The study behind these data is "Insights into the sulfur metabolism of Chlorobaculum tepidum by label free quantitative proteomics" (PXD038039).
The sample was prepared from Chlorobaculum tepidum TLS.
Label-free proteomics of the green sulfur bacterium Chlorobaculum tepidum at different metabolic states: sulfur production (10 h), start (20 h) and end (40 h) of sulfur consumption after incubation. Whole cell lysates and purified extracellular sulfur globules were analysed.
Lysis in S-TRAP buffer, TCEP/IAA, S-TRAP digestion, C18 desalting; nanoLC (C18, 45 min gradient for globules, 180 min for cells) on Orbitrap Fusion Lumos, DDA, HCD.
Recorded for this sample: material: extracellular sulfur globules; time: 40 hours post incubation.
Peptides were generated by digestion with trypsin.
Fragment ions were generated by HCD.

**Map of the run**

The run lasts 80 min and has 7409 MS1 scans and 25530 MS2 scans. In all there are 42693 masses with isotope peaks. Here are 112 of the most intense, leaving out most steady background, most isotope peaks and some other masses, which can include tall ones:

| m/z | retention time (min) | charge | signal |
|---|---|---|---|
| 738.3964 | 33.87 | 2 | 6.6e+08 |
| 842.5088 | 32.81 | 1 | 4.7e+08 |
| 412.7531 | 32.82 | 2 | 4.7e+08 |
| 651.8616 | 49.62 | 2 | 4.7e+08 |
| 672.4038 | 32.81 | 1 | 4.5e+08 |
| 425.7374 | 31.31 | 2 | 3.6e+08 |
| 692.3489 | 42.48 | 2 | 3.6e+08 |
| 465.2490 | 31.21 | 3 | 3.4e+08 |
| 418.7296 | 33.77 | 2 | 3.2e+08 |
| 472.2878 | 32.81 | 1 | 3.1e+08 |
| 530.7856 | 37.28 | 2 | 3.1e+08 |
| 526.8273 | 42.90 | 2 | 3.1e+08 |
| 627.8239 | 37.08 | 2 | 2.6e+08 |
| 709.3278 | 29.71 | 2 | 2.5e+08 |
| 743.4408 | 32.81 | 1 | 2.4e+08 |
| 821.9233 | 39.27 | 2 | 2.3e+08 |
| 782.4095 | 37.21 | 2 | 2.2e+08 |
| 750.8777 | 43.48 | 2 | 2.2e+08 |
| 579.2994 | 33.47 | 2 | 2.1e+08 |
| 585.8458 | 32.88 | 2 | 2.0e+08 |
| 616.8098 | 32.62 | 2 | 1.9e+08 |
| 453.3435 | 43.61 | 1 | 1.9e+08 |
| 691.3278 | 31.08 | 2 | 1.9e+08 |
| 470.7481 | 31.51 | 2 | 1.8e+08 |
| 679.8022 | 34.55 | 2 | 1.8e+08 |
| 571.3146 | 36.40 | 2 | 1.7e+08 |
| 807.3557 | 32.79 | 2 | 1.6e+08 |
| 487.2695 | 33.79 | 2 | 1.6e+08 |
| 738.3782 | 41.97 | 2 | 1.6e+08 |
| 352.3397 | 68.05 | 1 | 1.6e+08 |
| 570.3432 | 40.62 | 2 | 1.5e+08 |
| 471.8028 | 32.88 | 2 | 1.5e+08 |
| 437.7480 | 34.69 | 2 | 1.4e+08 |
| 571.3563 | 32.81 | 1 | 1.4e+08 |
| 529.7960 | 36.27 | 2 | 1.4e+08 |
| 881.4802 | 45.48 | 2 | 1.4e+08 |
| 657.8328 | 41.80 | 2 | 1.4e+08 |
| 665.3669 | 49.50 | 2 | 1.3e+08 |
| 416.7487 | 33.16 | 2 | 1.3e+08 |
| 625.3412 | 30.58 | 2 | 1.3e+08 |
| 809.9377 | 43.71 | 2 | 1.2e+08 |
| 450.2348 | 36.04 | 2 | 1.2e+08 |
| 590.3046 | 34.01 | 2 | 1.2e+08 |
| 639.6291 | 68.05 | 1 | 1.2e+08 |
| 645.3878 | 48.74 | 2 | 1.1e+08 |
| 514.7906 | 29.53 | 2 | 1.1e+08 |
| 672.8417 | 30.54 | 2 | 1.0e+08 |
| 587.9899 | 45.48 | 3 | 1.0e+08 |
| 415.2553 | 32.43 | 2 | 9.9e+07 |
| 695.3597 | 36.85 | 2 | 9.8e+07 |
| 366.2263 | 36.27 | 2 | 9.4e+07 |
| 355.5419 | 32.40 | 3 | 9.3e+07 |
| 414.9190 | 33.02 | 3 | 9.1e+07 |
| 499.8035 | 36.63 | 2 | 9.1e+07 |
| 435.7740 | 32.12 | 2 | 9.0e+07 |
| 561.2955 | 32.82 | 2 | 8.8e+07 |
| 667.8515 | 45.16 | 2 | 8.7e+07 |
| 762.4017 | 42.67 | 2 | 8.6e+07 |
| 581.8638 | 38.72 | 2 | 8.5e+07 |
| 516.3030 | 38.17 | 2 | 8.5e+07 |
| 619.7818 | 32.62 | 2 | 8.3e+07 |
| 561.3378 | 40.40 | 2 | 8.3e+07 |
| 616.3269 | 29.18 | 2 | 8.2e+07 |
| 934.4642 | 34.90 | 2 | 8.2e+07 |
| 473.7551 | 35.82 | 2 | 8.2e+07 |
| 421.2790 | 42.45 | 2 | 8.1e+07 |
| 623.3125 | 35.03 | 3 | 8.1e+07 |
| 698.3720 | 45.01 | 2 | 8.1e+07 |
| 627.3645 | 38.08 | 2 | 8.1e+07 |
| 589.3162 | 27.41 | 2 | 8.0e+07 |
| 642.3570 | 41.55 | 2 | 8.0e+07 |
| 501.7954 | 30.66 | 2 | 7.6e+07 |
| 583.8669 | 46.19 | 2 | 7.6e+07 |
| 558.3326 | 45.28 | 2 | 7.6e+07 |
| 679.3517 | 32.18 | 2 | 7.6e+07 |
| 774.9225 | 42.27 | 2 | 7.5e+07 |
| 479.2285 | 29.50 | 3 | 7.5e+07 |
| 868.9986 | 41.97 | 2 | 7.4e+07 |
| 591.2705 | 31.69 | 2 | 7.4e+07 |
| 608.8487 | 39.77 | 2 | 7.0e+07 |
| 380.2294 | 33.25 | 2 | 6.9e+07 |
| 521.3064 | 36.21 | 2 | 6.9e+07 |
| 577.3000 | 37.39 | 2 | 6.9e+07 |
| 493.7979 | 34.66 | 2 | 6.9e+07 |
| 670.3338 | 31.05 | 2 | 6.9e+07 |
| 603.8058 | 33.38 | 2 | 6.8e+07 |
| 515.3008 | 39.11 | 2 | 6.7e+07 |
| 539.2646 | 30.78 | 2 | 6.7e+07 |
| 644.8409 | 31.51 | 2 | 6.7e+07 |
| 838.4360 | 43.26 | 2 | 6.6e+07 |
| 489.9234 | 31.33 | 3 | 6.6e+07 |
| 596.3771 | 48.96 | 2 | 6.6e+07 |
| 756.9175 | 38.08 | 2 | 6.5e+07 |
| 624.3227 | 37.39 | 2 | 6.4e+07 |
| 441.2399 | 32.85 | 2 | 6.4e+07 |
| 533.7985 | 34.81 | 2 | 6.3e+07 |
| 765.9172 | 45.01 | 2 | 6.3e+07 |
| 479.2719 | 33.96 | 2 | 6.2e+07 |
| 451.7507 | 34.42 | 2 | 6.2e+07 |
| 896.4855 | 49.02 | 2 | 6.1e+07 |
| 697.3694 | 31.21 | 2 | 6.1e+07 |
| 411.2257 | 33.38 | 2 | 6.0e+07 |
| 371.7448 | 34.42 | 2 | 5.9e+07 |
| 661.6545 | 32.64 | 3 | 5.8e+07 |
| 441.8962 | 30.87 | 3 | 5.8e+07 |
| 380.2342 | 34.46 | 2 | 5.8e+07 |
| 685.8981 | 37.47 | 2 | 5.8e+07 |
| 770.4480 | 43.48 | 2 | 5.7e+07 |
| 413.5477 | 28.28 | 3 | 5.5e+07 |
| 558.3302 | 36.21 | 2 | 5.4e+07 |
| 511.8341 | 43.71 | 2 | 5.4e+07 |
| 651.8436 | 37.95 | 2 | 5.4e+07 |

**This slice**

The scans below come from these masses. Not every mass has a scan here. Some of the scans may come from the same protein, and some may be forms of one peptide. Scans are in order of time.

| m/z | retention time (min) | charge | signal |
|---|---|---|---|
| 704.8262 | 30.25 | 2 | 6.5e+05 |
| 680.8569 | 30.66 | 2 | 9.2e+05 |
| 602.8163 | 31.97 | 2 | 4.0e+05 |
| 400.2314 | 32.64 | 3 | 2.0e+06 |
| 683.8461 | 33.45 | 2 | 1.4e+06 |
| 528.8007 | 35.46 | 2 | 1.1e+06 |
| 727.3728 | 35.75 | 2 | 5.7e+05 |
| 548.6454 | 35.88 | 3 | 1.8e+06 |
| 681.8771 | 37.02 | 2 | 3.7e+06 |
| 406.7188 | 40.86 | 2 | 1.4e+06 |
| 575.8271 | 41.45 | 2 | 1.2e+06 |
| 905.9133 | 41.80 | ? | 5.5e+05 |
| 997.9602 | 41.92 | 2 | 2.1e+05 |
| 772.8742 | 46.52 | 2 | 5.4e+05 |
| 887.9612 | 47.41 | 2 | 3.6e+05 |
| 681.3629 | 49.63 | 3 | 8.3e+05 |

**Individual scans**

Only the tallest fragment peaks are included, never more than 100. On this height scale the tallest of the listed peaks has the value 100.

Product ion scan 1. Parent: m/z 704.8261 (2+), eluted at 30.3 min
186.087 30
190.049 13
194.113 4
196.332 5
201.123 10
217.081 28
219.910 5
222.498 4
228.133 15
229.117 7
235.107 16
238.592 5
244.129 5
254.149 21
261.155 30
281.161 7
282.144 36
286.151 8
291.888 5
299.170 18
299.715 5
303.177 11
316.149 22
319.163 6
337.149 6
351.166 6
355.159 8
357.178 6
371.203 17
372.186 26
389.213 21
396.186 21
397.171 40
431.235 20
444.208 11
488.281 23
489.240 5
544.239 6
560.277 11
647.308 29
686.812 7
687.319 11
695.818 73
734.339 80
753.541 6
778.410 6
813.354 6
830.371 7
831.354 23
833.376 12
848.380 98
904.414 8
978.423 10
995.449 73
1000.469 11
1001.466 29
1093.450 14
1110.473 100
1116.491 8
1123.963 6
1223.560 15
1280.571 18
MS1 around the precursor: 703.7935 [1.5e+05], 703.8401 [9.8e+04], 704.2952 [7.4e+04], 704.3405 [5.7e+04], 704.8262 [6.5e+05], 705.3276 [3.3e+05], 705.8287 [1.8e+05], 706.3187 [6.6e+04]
Leading candidate: QGIDFNSSEQQR
Confidence: 99%
Alternative assignments: nothing close
Source protein: Transcription-repair-coupling factor (mfd, Q8KEN4)
Assignments: 303.18 (y2), 431.24 (y3), 560.28 (y4), 647.31 (y5), 734.34 (y6), 848.38 (y7), 995.45 (y8), 1110.47 (y9), 1223.56 (y10), 1280.57 (y11), 186.09 (b2), 299.17 (b3), 286.15 (y2-NH3), 830.37 (y7-H2O), 1093.45 (y9-NH3), 281.16 (b3-H2O), 282.14 (b3-NH3), 396.19 (b4-H2O), 397.17 (b4-NH3), 544.24 (b5-NH3), 831.35 (b8-H2O), 695.82 (p-H2O 2+), 201.12 (internal ID-CO), 217.08 (internal SE), 229.12 (internal ID)

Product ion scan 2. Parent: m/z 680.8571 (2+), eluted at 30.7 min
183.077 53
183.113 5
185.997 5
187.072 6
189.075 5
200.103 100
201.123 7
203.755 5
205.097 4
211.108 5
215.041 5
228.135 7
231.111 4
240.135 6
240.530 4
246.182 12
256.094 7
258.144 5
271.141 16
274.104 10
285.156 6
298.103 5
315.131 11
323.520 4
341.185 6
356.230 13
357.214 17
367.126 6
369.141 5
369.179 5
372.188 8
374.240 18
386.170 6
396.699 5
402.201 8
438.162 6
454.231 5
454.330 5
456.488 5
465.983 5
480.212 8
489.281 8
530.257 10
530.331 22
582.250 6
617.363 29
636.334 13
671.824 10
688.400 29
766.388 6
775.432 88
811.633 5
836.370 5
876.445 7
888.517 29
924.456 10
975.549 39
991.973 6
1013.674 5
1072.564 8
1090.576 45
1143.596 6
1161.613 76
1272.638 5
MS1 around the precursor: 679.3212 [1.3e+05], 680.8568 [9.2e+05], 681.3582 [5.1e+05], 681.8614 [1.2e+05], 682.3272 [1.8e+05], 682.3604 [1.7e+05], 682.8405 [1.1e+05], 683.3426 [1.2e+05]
Leading candidate: AQADSLSASGVQVK
Confidence: 99%
Alternative assignments: nothing close
Source protein: ATP-dependent zinc metalloprotease FtsH (ftsH-2, Q8KFM5)
Assignments: 246.18 (y2), 374.24 (y3), 530.33 (y5), 617.36 (y6), 688.40 (y7), 775.43 (y8), 888.52 (y9), 975.55 (y10), 1090.58 (y11), 1161.61 (y12), 200.10 (b2), 271.14 (b3), 386.17 (b4), 356.23 (y3-H2O), 357.21 (y3-NH3), 1072.56 (y11-H2O), 1143.60 (y12-H2O), 1272.64 (y13-NH3), 636.33 (y13-H2O 2+), 183.08 (b2-NH3), 369.14 (b4-NH3), 183.11 (internal SL-H2O), 187.07 (internal AD), 201.12 (internal SL), 228.14 (internal VQ), 256.09 (internal ADS-H2O), 274.10 (internal ADS), 285.16 (internal GVQ), 315.13 (internal QAD), 372.19 (internal SGVQ)

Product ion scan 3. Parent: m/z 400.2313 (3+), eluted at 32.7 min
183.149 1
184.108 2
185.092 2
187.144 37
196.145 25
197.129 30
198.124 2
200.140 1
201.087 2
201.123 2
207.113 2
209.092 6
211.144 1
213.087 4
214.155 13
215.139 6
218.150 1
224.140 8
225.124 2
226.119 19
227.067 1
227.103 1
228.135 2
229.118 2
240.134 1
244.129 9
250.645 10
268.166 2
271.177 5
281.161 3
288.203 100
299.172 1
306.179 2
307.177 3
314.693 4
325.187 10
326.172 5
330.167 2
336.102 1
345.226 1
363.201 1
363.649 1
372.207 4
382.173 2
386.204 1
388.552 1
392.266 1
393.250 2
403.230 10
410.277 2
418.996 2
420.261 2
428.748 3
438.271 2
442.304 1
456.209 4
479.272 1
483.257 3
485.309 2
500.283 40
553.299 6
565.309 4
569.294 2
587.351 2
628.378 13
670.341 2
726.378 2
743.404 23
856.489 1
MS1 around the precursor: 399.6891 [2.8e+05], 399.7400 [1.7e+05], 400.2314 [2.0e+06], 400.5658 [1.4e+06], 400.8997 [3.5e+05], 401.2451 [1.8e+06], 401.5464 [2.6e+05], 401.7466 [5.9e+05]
Leading candidate: QITIDKPDIR
Confidence: 99%
Alternative assignments: nothing close
Source protein: ATP-dependent zinc metalloprotease FtsH (ftsH-2, Q8KFM5)
Assignments: 288.20 (y2), 403.23 (y3), 500.28 (y4), 250.65 (y4 2+), 628.38 (y5), 314.69 (y5 2+), 743.40 (y6), 372.21 (y6 2+), 856.49 (y7), 428.75 (y7 2+), 479.27 (y8 2+), 271.18 (y2-NH3), 386.20 (y3-NH3), 483.26 (y4-NH3), 306.18 (y5-NH3 2+), 726.38 (y6-NH3), 363.20 (y6-H2O 2+), 224.14 (b2-H2O), 225.12 (b2-NH3), 325.19 (b3-H2O), 326.17 (b3-NH3), 438.27 (b4-H2O), 553.30 (b5-H2O), 214.16 (a2), 185.09 (internal PD-CO), 187.14 (internal IT-CO), 197.13 (internal IT-H2O), 201.12 (internal ID-CO), 213.09 (internal PD), 215.14 (internal IT), 229.12 (internal ID), 244.13 (internal DK), 330.17 (internal TID), 456.21 (internal DKPD)

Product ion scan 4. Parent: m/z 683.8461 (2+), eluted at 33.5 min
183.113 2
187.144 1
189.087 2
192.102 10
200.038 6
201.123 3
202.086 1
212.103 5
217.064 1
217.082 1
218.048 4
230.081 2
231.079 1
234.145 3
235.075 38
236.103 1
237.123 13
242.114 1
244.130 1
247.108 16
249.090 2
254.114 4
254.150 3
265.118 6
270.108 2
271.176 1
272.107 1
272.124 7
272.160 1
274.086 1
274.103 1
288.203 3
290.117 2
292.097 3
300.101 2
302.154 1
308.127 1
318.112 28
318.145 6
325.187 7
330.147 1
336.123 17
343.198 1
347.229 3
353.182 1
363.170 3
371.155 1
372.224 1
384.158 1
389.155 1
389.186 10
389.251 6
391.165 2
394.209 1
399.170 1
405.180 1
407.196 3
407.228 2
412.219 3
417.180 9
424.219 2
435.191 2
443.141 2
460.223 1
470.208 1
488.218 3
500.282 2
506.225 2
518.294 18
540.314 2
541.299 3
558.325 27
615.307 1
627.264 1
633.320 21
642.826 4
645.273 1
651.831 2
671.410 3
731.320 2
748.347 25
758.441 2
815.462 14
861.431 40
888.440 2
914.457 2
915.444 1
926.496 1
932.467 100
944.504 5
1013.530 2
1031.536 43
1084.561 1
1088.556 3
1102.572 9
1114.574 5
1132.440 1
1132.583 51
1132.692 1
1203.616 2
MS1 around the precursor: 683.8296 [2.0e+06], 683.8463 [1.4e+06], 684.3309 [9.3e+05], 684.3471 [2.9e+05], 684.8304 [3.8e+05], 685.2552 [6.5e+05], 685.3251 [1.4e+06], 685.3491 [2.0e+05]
Leading candidate: YTASEGSLPNLSK
Confidence: 99%
Alternative assignments: nothing close
Source protein: Transcription-repair-coupling factor (mfd, Q8KEN4)
Assignments: 234.15 (y2), 347.23 (y3), 558.33 (y5), 671.41 (y6), 758.44 (y7), 815.46 (y8), 944.50 (y9), 1031.54 (y10), 1102.57 (y11), 1203.62 (y12), 265.12 (b2), 540.31 (y5-H2O), 541.30 (y5-NH3), 926.50 (y9-H2O), 1013.53 (y10-H2O), 1084.56 (y11-H2O), 247.11 (b2-H2O), 318.15 (b3-H2O), 405.18 (b4-H2O), 237.12 (a2), 274.10 (internal SEG), 325.19 (internal LPN), 412.22 (internal SLPN)
Apparently also in the isolation window: SM(+15.99)TVALDDETIR (2+), giving 235.08 (b2), 288.20 (y2), 336.12 (b3), 389.25 (y3), 435.19 (b4), 506.23 (b5), 518.29 (y4), 633.32 (y5), 748.35 (y6), 861.43 (y7), 932.47 (y8), 1132.58 (y10)

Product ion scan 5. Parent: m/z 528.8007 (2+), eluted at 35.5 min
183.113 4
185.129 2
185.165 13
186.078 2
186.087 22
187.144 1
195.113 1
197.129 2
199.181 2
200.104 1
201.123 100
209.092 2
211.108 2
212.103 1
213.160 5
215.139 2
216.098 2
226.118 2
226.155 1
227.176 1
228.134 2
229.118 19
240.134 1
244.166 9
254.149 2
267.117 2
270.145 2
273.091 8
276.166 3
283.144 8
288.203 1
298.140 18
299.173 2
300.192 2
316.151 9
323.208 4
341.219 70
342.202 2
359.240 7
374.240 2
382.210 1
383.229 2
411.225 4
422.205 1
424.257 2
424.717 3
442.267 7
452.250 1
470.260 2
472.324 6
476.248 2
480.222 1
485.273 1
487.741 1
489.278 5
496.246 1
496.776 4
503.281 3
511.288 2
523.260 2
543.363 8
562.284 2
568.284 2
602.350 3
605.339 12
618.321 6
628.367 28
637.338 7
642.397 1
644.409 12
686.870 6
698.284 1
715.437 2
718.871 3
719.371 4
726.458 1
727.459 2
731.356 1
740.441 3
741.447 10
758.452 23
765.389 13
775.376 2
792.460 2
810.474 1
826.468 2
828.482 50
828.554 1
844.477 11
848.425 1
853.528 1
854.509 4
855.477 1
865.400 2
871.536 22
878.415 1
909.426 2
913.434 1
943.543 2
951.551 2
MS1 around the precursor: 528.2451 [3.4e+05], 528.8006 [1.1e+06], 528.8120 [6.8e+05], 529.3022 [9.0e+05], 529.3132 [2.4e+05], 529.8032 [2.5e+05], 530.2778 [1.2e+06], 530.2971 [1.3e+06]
Leading candidate: DISIVSTPPK
Confidence: 99%
Alternative assignments: nothing close
Source protein: Transcription-repair-coupling factor (mfd, Q8KEN4)
Assignments: 244.17 (y2), 341.22 (y3), 442.27 (y4), 628.37 (y6), 741.45 (y7), 828.48 (y8), 229.12 (b2), 316.15 (b3), 226.16 (y2-H2O), 323.21 (y3-H2O), 424.26 (y4-H2O), 511.29 (y5-H2O), 810.47 (y8-H2O), 211.11 (b2-H2O), 298.14 (b3-H2O), 411.23 (b4-H2O), 201.12 (a2), 185.17 (internal IV-CO), 195.11 (internal PP), 213.16 (internal IV), 300.19 (internal SIV)

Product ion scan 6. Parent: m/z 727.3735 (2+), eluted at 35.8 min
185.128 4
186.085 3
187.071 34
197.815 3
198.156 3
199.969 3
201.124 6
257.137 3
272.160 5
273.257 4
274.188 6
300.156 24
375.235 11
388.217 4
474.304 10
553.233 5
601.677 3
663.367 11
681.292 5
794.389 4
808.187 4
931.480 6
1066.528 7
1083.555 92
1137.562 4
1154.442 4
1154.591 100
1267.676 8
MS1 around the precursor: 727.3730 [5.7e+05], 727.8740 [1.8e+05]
Leading candidate: not identified

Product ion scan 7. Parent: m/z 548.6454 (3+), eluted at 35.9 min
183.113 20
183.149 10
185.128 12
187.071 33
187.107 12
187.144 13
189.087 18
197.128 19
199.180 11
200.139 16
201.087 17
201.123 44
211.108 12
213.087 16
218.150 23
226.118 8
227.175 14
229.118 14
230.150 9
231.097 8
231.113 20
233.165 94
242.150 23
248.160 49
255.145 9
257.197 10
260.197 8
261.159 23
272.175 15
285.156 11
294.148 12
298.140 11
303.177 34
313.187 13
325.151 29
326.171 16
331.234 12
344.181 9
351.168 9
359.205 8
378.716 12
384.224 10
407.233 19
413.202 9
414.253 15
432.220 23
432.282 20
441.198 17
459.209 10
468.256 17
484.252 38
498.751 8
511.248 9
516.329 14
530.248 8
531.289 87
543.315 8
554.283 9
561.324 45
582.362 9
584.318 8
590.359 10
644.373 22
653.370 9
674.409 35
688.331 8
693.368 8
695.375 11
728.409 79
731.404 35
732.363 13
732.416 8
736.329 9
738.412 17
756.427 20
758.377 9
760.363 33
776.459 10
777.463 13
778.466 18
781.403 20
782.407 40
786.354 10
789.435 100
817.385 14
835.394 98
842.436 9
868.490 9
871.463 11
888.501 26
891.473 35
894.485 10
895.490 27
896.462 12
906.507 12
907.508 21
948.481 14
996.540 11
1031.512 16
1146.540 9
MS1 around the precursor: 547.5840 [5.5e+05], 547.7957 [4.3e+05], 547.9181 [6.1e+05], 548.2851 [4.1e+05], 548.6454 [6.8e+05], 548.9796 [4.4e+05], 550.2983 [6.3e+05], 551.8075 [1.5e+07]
Leading candidate: KKPLDSSVDLETIAK
Confidence: 99%
Alternative assignments: nothing close
Source protein: ATP-dependent zinc metalloprotease FtsH (ftsH-2, Q8KFM5)
Assignments: 218.15 (y2), 331.23 (y3), 432.28 (y4), 561.32 (y5), 674.41 (y6), 789.44 (y7), 888.50 (y8), 257.20 (b2), 582.36 (b5), 756.43 (b7), 378.72 (b7 2+), 200.14 (y2-H2O), 201.12 (y2-NH3), 543.32 (y5-H2O), 738.41 (b7-H2O)
Apparently also in the isolation window: FIVRPDYEG (2+), giving 261.16 (b2), 516.33 (b4), 728.41 (b6), 736.33 (y6), 835.39 (y7), 891.47 (b7), 948.48 (y8)

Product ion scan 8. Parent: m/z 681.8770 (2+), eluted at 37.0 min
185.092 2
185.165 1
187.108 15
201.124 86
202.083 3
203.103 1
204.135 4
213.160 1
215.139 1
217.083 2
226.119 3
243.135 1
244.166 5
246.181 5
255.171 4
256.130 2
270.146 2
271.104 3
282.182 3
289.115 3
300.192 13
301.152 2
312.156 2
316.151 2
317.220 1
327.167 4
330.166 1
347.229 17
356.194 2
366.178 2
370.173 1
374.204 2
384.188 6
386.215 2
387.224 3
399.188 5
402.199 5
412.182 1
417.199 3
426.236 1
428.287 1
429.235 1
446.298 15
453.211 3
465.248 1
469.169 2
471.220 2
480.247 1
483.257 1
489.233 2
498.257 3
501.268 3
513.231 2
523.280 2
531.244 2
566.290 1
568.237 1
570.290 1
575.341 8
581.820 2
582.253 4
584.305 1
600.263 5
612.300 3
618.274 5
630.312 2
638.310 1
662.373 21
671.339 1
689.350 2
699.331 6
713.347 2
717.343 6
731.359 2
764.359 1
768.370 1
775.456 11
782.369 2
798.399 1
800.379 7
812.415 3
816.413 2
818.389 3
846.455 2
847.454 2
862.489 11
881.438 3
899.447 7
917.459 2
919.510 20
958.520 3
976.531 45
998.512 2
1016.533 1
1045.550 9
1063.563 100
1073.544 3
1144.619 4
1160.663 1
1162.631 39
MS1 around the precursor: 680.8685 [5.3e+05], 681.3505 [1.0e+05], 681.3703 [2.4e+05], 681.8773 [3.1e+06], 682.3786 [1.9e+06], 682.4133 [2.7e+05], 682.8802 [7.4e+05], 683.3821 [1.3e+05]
Leading candidate: SIVSGGSLSEVTVK
Confidence: 99%
Alternative assignments: nothing close
Source protein: ATP-dependent zinc metalloprotease FtsH (ftsH-2, Q8KFM5)
Assignments: 246.18 (y2), 347.23 (y3), 446.30 (y4), 575.34 (y5), 662.37 (y6), 775.46 (y7), 862.49 (y8), 919.51 (y9), 976.53 (y10), 1063.56 (y11), 1162.63 (y12), 581.82 (y12 2+), 201.12 (b2), 300.19 (b3), 387.22 (b4), 501.27 (b6), 917.46 (b10), 1016.53 (b11), 428.29 (y4-H2O), 958.52 (y10-H2O), 1045.55 (y11-H2O), 523.28 (y11-H2O 2+), 1144.62 (y12-H2O), 282.18 (b3-H2O), 426.24 (b5-H2O), 483.26 (b6-H2O), 570.29 (b7-H2O), 899.45 (b10-H2O), 998.51 (b11-H2O), 185.17 (internal IV-CO), 187.11 (internal VS), 202.08 (internal SGG), 213.16 (internal IV), 217.08 (internal SE), 289.12 (internal SGGS), 301.15 (internal VSGG), 312.16 (internal LSE-H2O), 316.15 (internal SEV), 330.17 (internal LSE), 417.20 (internal SLSE), 429.24 (internal LSEV)

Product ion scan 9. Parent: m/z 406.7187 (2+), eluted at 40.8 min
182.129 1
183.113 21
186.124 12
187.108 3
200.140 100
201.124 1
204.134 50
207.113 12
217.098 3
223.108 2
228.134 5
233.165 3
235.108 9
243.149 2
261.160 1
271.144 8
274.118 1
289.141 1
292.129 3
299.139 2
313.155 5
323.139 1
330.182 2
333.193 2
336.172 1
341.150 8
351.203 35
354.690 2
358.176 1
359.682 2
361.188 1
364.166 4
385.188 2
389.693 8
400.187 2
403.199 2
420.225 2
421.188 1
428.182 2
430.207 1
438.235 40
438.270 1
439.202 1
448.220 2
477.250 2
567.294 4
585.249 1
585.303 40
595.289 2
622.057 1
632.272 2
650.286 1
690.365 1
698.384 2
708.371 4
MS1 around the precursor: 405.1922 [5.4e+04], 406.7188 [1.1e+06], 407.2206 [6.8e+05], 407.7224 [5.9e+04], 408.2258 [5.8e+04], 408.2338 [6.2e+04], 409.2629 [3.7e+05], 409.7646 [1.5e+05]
Leading candidate: NIFSFGK
Confidence: 99%
Alternative assignments: nothing close
Source protein: ATP-dependent zinc metalloprotease FtsH (ftsH-2, Q8KFM5)
Assignments: 204.13 (y2), 351.20 (y3), 438.24 (y4), 585.30 (y5), 698.38 (y6), 228.13 (b2), 186.12 (y2-H2O), 187.11 (y2-NH3), 333.19 (y3-H2O), 420.23 (y4-H2O), 567.29 (y5-H2O), 358.18 (b3-NH3), 200.14 (a2), 207.11 (internal FS-CO), 217.10 (internal FS-H2O), 233.17 (internal IF-CO), 235.11 (internal FS), 261.16 (internal IF), 274.12 (internal SFG-H2O), 292.13 (internal SFG)

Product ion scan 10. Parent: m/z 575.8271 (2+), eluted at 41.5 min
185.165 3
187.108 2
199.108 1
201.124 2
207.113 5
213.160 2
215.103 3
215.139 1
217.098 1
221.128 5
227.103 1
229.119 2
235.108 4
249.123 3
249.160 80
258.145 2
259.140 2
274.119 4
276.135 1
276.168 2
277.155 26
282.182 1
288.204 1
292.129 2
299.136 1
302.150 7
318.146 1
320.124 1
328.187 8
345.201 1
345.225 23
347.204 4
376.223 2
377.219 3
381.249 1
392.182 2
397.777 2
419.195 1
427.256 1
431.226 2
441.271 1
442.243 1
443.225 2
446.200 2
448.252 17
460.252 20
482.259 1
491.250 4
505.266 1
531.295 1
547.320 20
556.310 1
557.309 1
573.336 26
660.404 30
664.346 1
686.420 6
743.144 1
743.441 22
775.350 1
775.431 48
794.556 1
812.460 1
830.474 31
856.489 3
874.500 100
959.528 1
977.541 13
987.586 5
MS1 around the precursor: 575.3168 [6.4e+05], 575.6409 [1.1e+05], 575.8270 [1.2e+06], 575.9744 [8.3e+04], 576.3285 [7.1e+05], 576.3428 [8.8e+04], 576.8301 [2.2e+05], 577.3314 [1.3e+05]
Leading candidate: YIVDLVTATR
Confidence: 99%
Alternative assignments: nothing close
Source protein: Magnesium chelatase, subunit I, putative (CT0063, Q8KGA5)
Assignments: 276.17 (y2), 347.20 (y3), 448.25 (y4), 547.32 (y5), 660.40 (y6), 775.43 (y7), 874.50 (y8), 987.59 (y9), 277.16 (b2), 376.22 (b3), 491.25 (b4), 431.23 (y4-NH3), 856.49 (y8-H2O), 249.16 (a2), 185.17 (internal IV-CO), 187.11 (internal VD-CO), 201.12 (internal VT), 213.16 (internal IV), 215.10 (internal VD), 229.12 (internal DL), 328.19 (internal IVD), 427.26 (internal VDLV), 441.27 (internal IVDL)

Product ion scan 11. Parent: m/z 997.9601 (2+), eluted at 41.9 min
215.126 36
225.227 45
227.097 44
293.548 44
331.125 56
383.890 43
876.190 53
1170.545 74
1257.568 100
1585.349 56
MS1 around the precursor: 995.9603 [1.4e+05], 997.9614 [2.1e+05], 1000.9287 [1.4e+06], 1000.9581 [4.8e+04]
Leading candidate: FFSQDISPEISYNEYR
Confidence: 60%
Alternative assignments: nothing close
Source protein: ATP-dependent zinc metalloprotease FtsH (ftsH-2, Q8KFM5), if the peptide is right
Assignments: 1170.55 (y9), 1257.57 (y10), 331.13 (internal SQD)

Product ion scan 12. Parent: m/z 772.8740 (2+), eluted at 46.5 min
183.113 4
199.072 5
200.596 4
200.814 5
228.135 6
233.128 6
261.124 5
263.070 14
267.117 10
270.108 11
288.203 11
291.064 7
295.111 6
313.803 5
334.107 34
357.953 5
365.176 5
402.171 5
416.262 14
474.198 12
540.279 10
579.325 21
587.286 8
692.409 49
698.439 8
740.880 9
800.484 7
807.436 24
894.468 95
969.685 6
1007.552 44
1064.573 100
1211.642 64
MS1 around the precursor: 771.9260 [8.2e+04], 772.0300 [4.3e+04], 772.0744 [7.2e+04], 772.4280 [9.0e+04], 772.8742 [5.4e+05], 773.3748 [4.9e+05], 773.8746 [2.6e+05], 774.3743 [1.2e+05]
Leading candidate: ADM(+15.99)FGLSDLYQLR
Confidence: 99%
Alternative assignments: nothing close
Source protein: Transcription-repair-coupling factor (mfd, Q8KEN4)
Assignments: 288.20 (y2), 416.26 (y3), 579.33 (y4), 692.41 (y5), 807.44 (y6), 894.47 (y7), 1007.55 (y8), 1064.57 (y9), 1211.64 (y10), 334.11 (b3), 270.11 (b3-CH4SO), 474.20 (b5-CH4SO), 587.29 (b6-CH4SO), 740.88 (p-CH4SO 2+), 263.07 (internal DM(+15.99)), 267.12 (internal M(+15.99)F-CO), 295.11 (internal M(+15.99)F)

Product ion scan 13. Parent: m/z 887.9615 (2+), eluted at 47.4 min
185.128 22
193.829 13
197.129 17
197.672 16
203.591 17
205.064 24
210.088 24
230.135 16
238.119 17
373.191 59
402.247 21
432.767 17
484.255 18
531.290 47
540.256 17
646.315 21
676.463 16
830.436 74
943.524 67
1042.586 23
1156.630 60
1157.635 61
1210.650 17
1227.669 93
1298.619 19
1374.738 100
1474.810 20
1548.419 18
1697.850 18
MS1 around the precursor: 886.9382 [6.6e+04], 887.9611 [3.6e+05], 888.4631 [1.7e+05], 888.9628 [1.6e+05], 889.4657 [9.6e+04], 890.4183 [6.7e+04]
Leading candidate: M(+15.99)GPVFANVILADEINR
Confidence: 99%
Alternative assignments: nothing close
Source protein: Magnesium chelatase, subunit I, putative (CT0063, Q8KGA5)
Assignments: 402.25 (y3), 531.29 (y4), 646.32 (y5), 830.44 (y7), 943.52 (y8), 1042.59 (y9), 1156.63 (y10), 1227.67 (y11), 1374.74 (y12), 205.06 (b2), 1210.65 (y11-NH3), 238.12 (b3-CH4SO), 484.26 (b5-CH4SO), 185.13 (internal LA), 197.13 (internal PV), 1157.64 (y10 iso1)

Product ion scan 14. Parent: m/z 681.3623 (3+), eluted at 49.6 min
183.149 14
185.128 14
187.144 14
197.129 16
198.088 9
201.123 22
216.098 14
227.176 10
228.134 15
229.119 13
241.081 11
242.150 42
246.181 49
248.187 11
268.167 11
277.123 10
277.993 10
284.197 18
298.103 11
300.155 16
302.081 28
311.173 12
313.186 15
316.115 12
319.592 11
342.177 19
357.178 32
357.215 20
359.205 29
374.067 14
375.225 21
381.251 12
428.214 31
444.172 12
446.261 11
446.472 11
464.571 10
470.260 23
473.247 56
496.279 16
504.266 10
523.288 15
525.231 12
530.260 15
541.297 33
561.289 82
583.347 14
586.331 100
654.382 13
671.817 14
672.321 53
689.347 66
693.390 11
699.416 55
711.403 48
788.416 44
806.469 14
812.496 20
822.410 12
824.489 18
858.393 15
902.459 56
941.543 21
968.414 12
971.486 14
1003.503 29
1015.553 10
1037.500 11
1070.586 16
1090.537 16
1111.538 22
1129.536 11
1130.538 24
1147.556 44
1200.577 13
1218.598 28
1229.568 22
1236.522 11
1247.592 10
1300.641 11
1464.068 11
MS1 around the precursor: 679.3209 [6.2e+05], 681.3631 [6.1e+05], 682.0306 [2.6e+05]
Leading candidate: AGLADILGLAGSTNVQGEEVK
Confidence: 99%
Alternative assignments: nothing close
Source protein: Fructose-1,6-bisphosphatase class 1 (fbp, Q8KFG8)
Assignments: 246.18 (y2), 375.23 (y3), 504.27 (y4), 561.29 (y5), 689.35 (y6), 788.42 (y7), 902.46 (y8), 1003.50 (y9), 1090.54 (y10), 1147.56 (y11), 1218.60 (y12), 242.15 (b3), 313.19 (b4), 428.21 (b5), 541.30 (b6), 654.38 (b7), 711.40 (b8), 824.49 (b9), 357.22 (y3-H2O), 672.32 (y6-NH3), 1130.54 (y11-NH3), 1200.58 (y12-H2O), 523.29 (b6-H2O), 693.39 (b8-H2O), 806.47 (b9-H2O), 185.13 (internal LA), 198.09 (internal TN-H2O), 201.12 (internal DI-CO), 216.10 (internal TN), 227.18 (internal IL), 228.13 (internal VQ), 229.12 (internal DI), 284.20 (internal ILG), 298.10 (internal GEE-H2O), 300.16 (internal LAD), 316.12 (internal GEE), 342.18 (internal NVQ), 357.18 (internal GLAD), 444.17 (internal QGEE)

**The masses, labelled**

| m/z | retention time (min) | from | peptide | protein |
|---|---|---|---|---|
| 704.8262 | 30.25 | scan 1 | QGIDFNSSEQQR | mfd |
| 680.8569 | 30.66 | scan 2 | AQADSLSASGVQVK | ftsH-2 |
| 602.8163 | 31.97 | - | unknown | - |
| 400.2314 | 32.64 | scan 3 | QITIDKPDIR | ftsH-2 |
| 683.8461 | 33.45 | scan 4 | YTASEGSLPNLSK | mfd |
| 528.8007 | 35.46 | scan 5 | DISIVSTPPK | mfd |
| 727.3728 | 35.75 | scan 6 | unknown | - |
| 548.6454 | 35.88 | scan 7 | KKPLDSSVDLETIAK | ftsH-2 |
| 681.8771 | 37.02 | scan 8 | SIVSGGSLSEVTVK | ftsH-2 |
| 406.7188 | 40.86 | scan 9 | NIFSFGK | ftsH-2 |
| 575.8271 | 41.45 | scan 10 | YIVDLVTATR | Magnesium chelatase, subunit I, putative (Q8KGA5) |
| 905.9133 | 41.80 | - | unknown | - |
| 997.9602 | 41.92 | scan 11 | FFSQDISPEISYNEYR (uncertain) | ftsH-2, if the peptide is right |
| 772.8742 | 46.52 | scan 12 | ADM(+15.99)FGLSDLYQLR | mfd |
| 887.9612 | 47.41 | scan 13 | M(+15.99)GPVFANVILADEINR | Magnesium chelatase, subunit I, putative (Q8KGA5) |
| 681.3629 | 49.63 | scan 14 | AGLADILGLAGSTNVQGEEVK | fbp |

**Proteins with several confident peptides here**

- Scans 1, 4, 5 and 12: 4 peptides of Transcription-repair-coupling factor (mfd, Q8KEN4). These scans cover residues 312-323, 479-491, 719-728 and 835-847 of its 1113 residues.
- Scans 2, 3, 7, 8 and 9: 5 peptides of ATP-dependent zinc metalloprotease FtsH (ftsH-2, Q8KFM5). These scans cover residues 78-91, 133-146, 187-193, 373-382 and 394-408 of its 659 residues. Scan 11 may belong here too.
- Scans 10 and 13: 2 peptides of Magnesium chelatase, subunit I, putative (CT0063, Q8KGA5). These scans cover residues 108-123 and 237-246 of its 332 residues.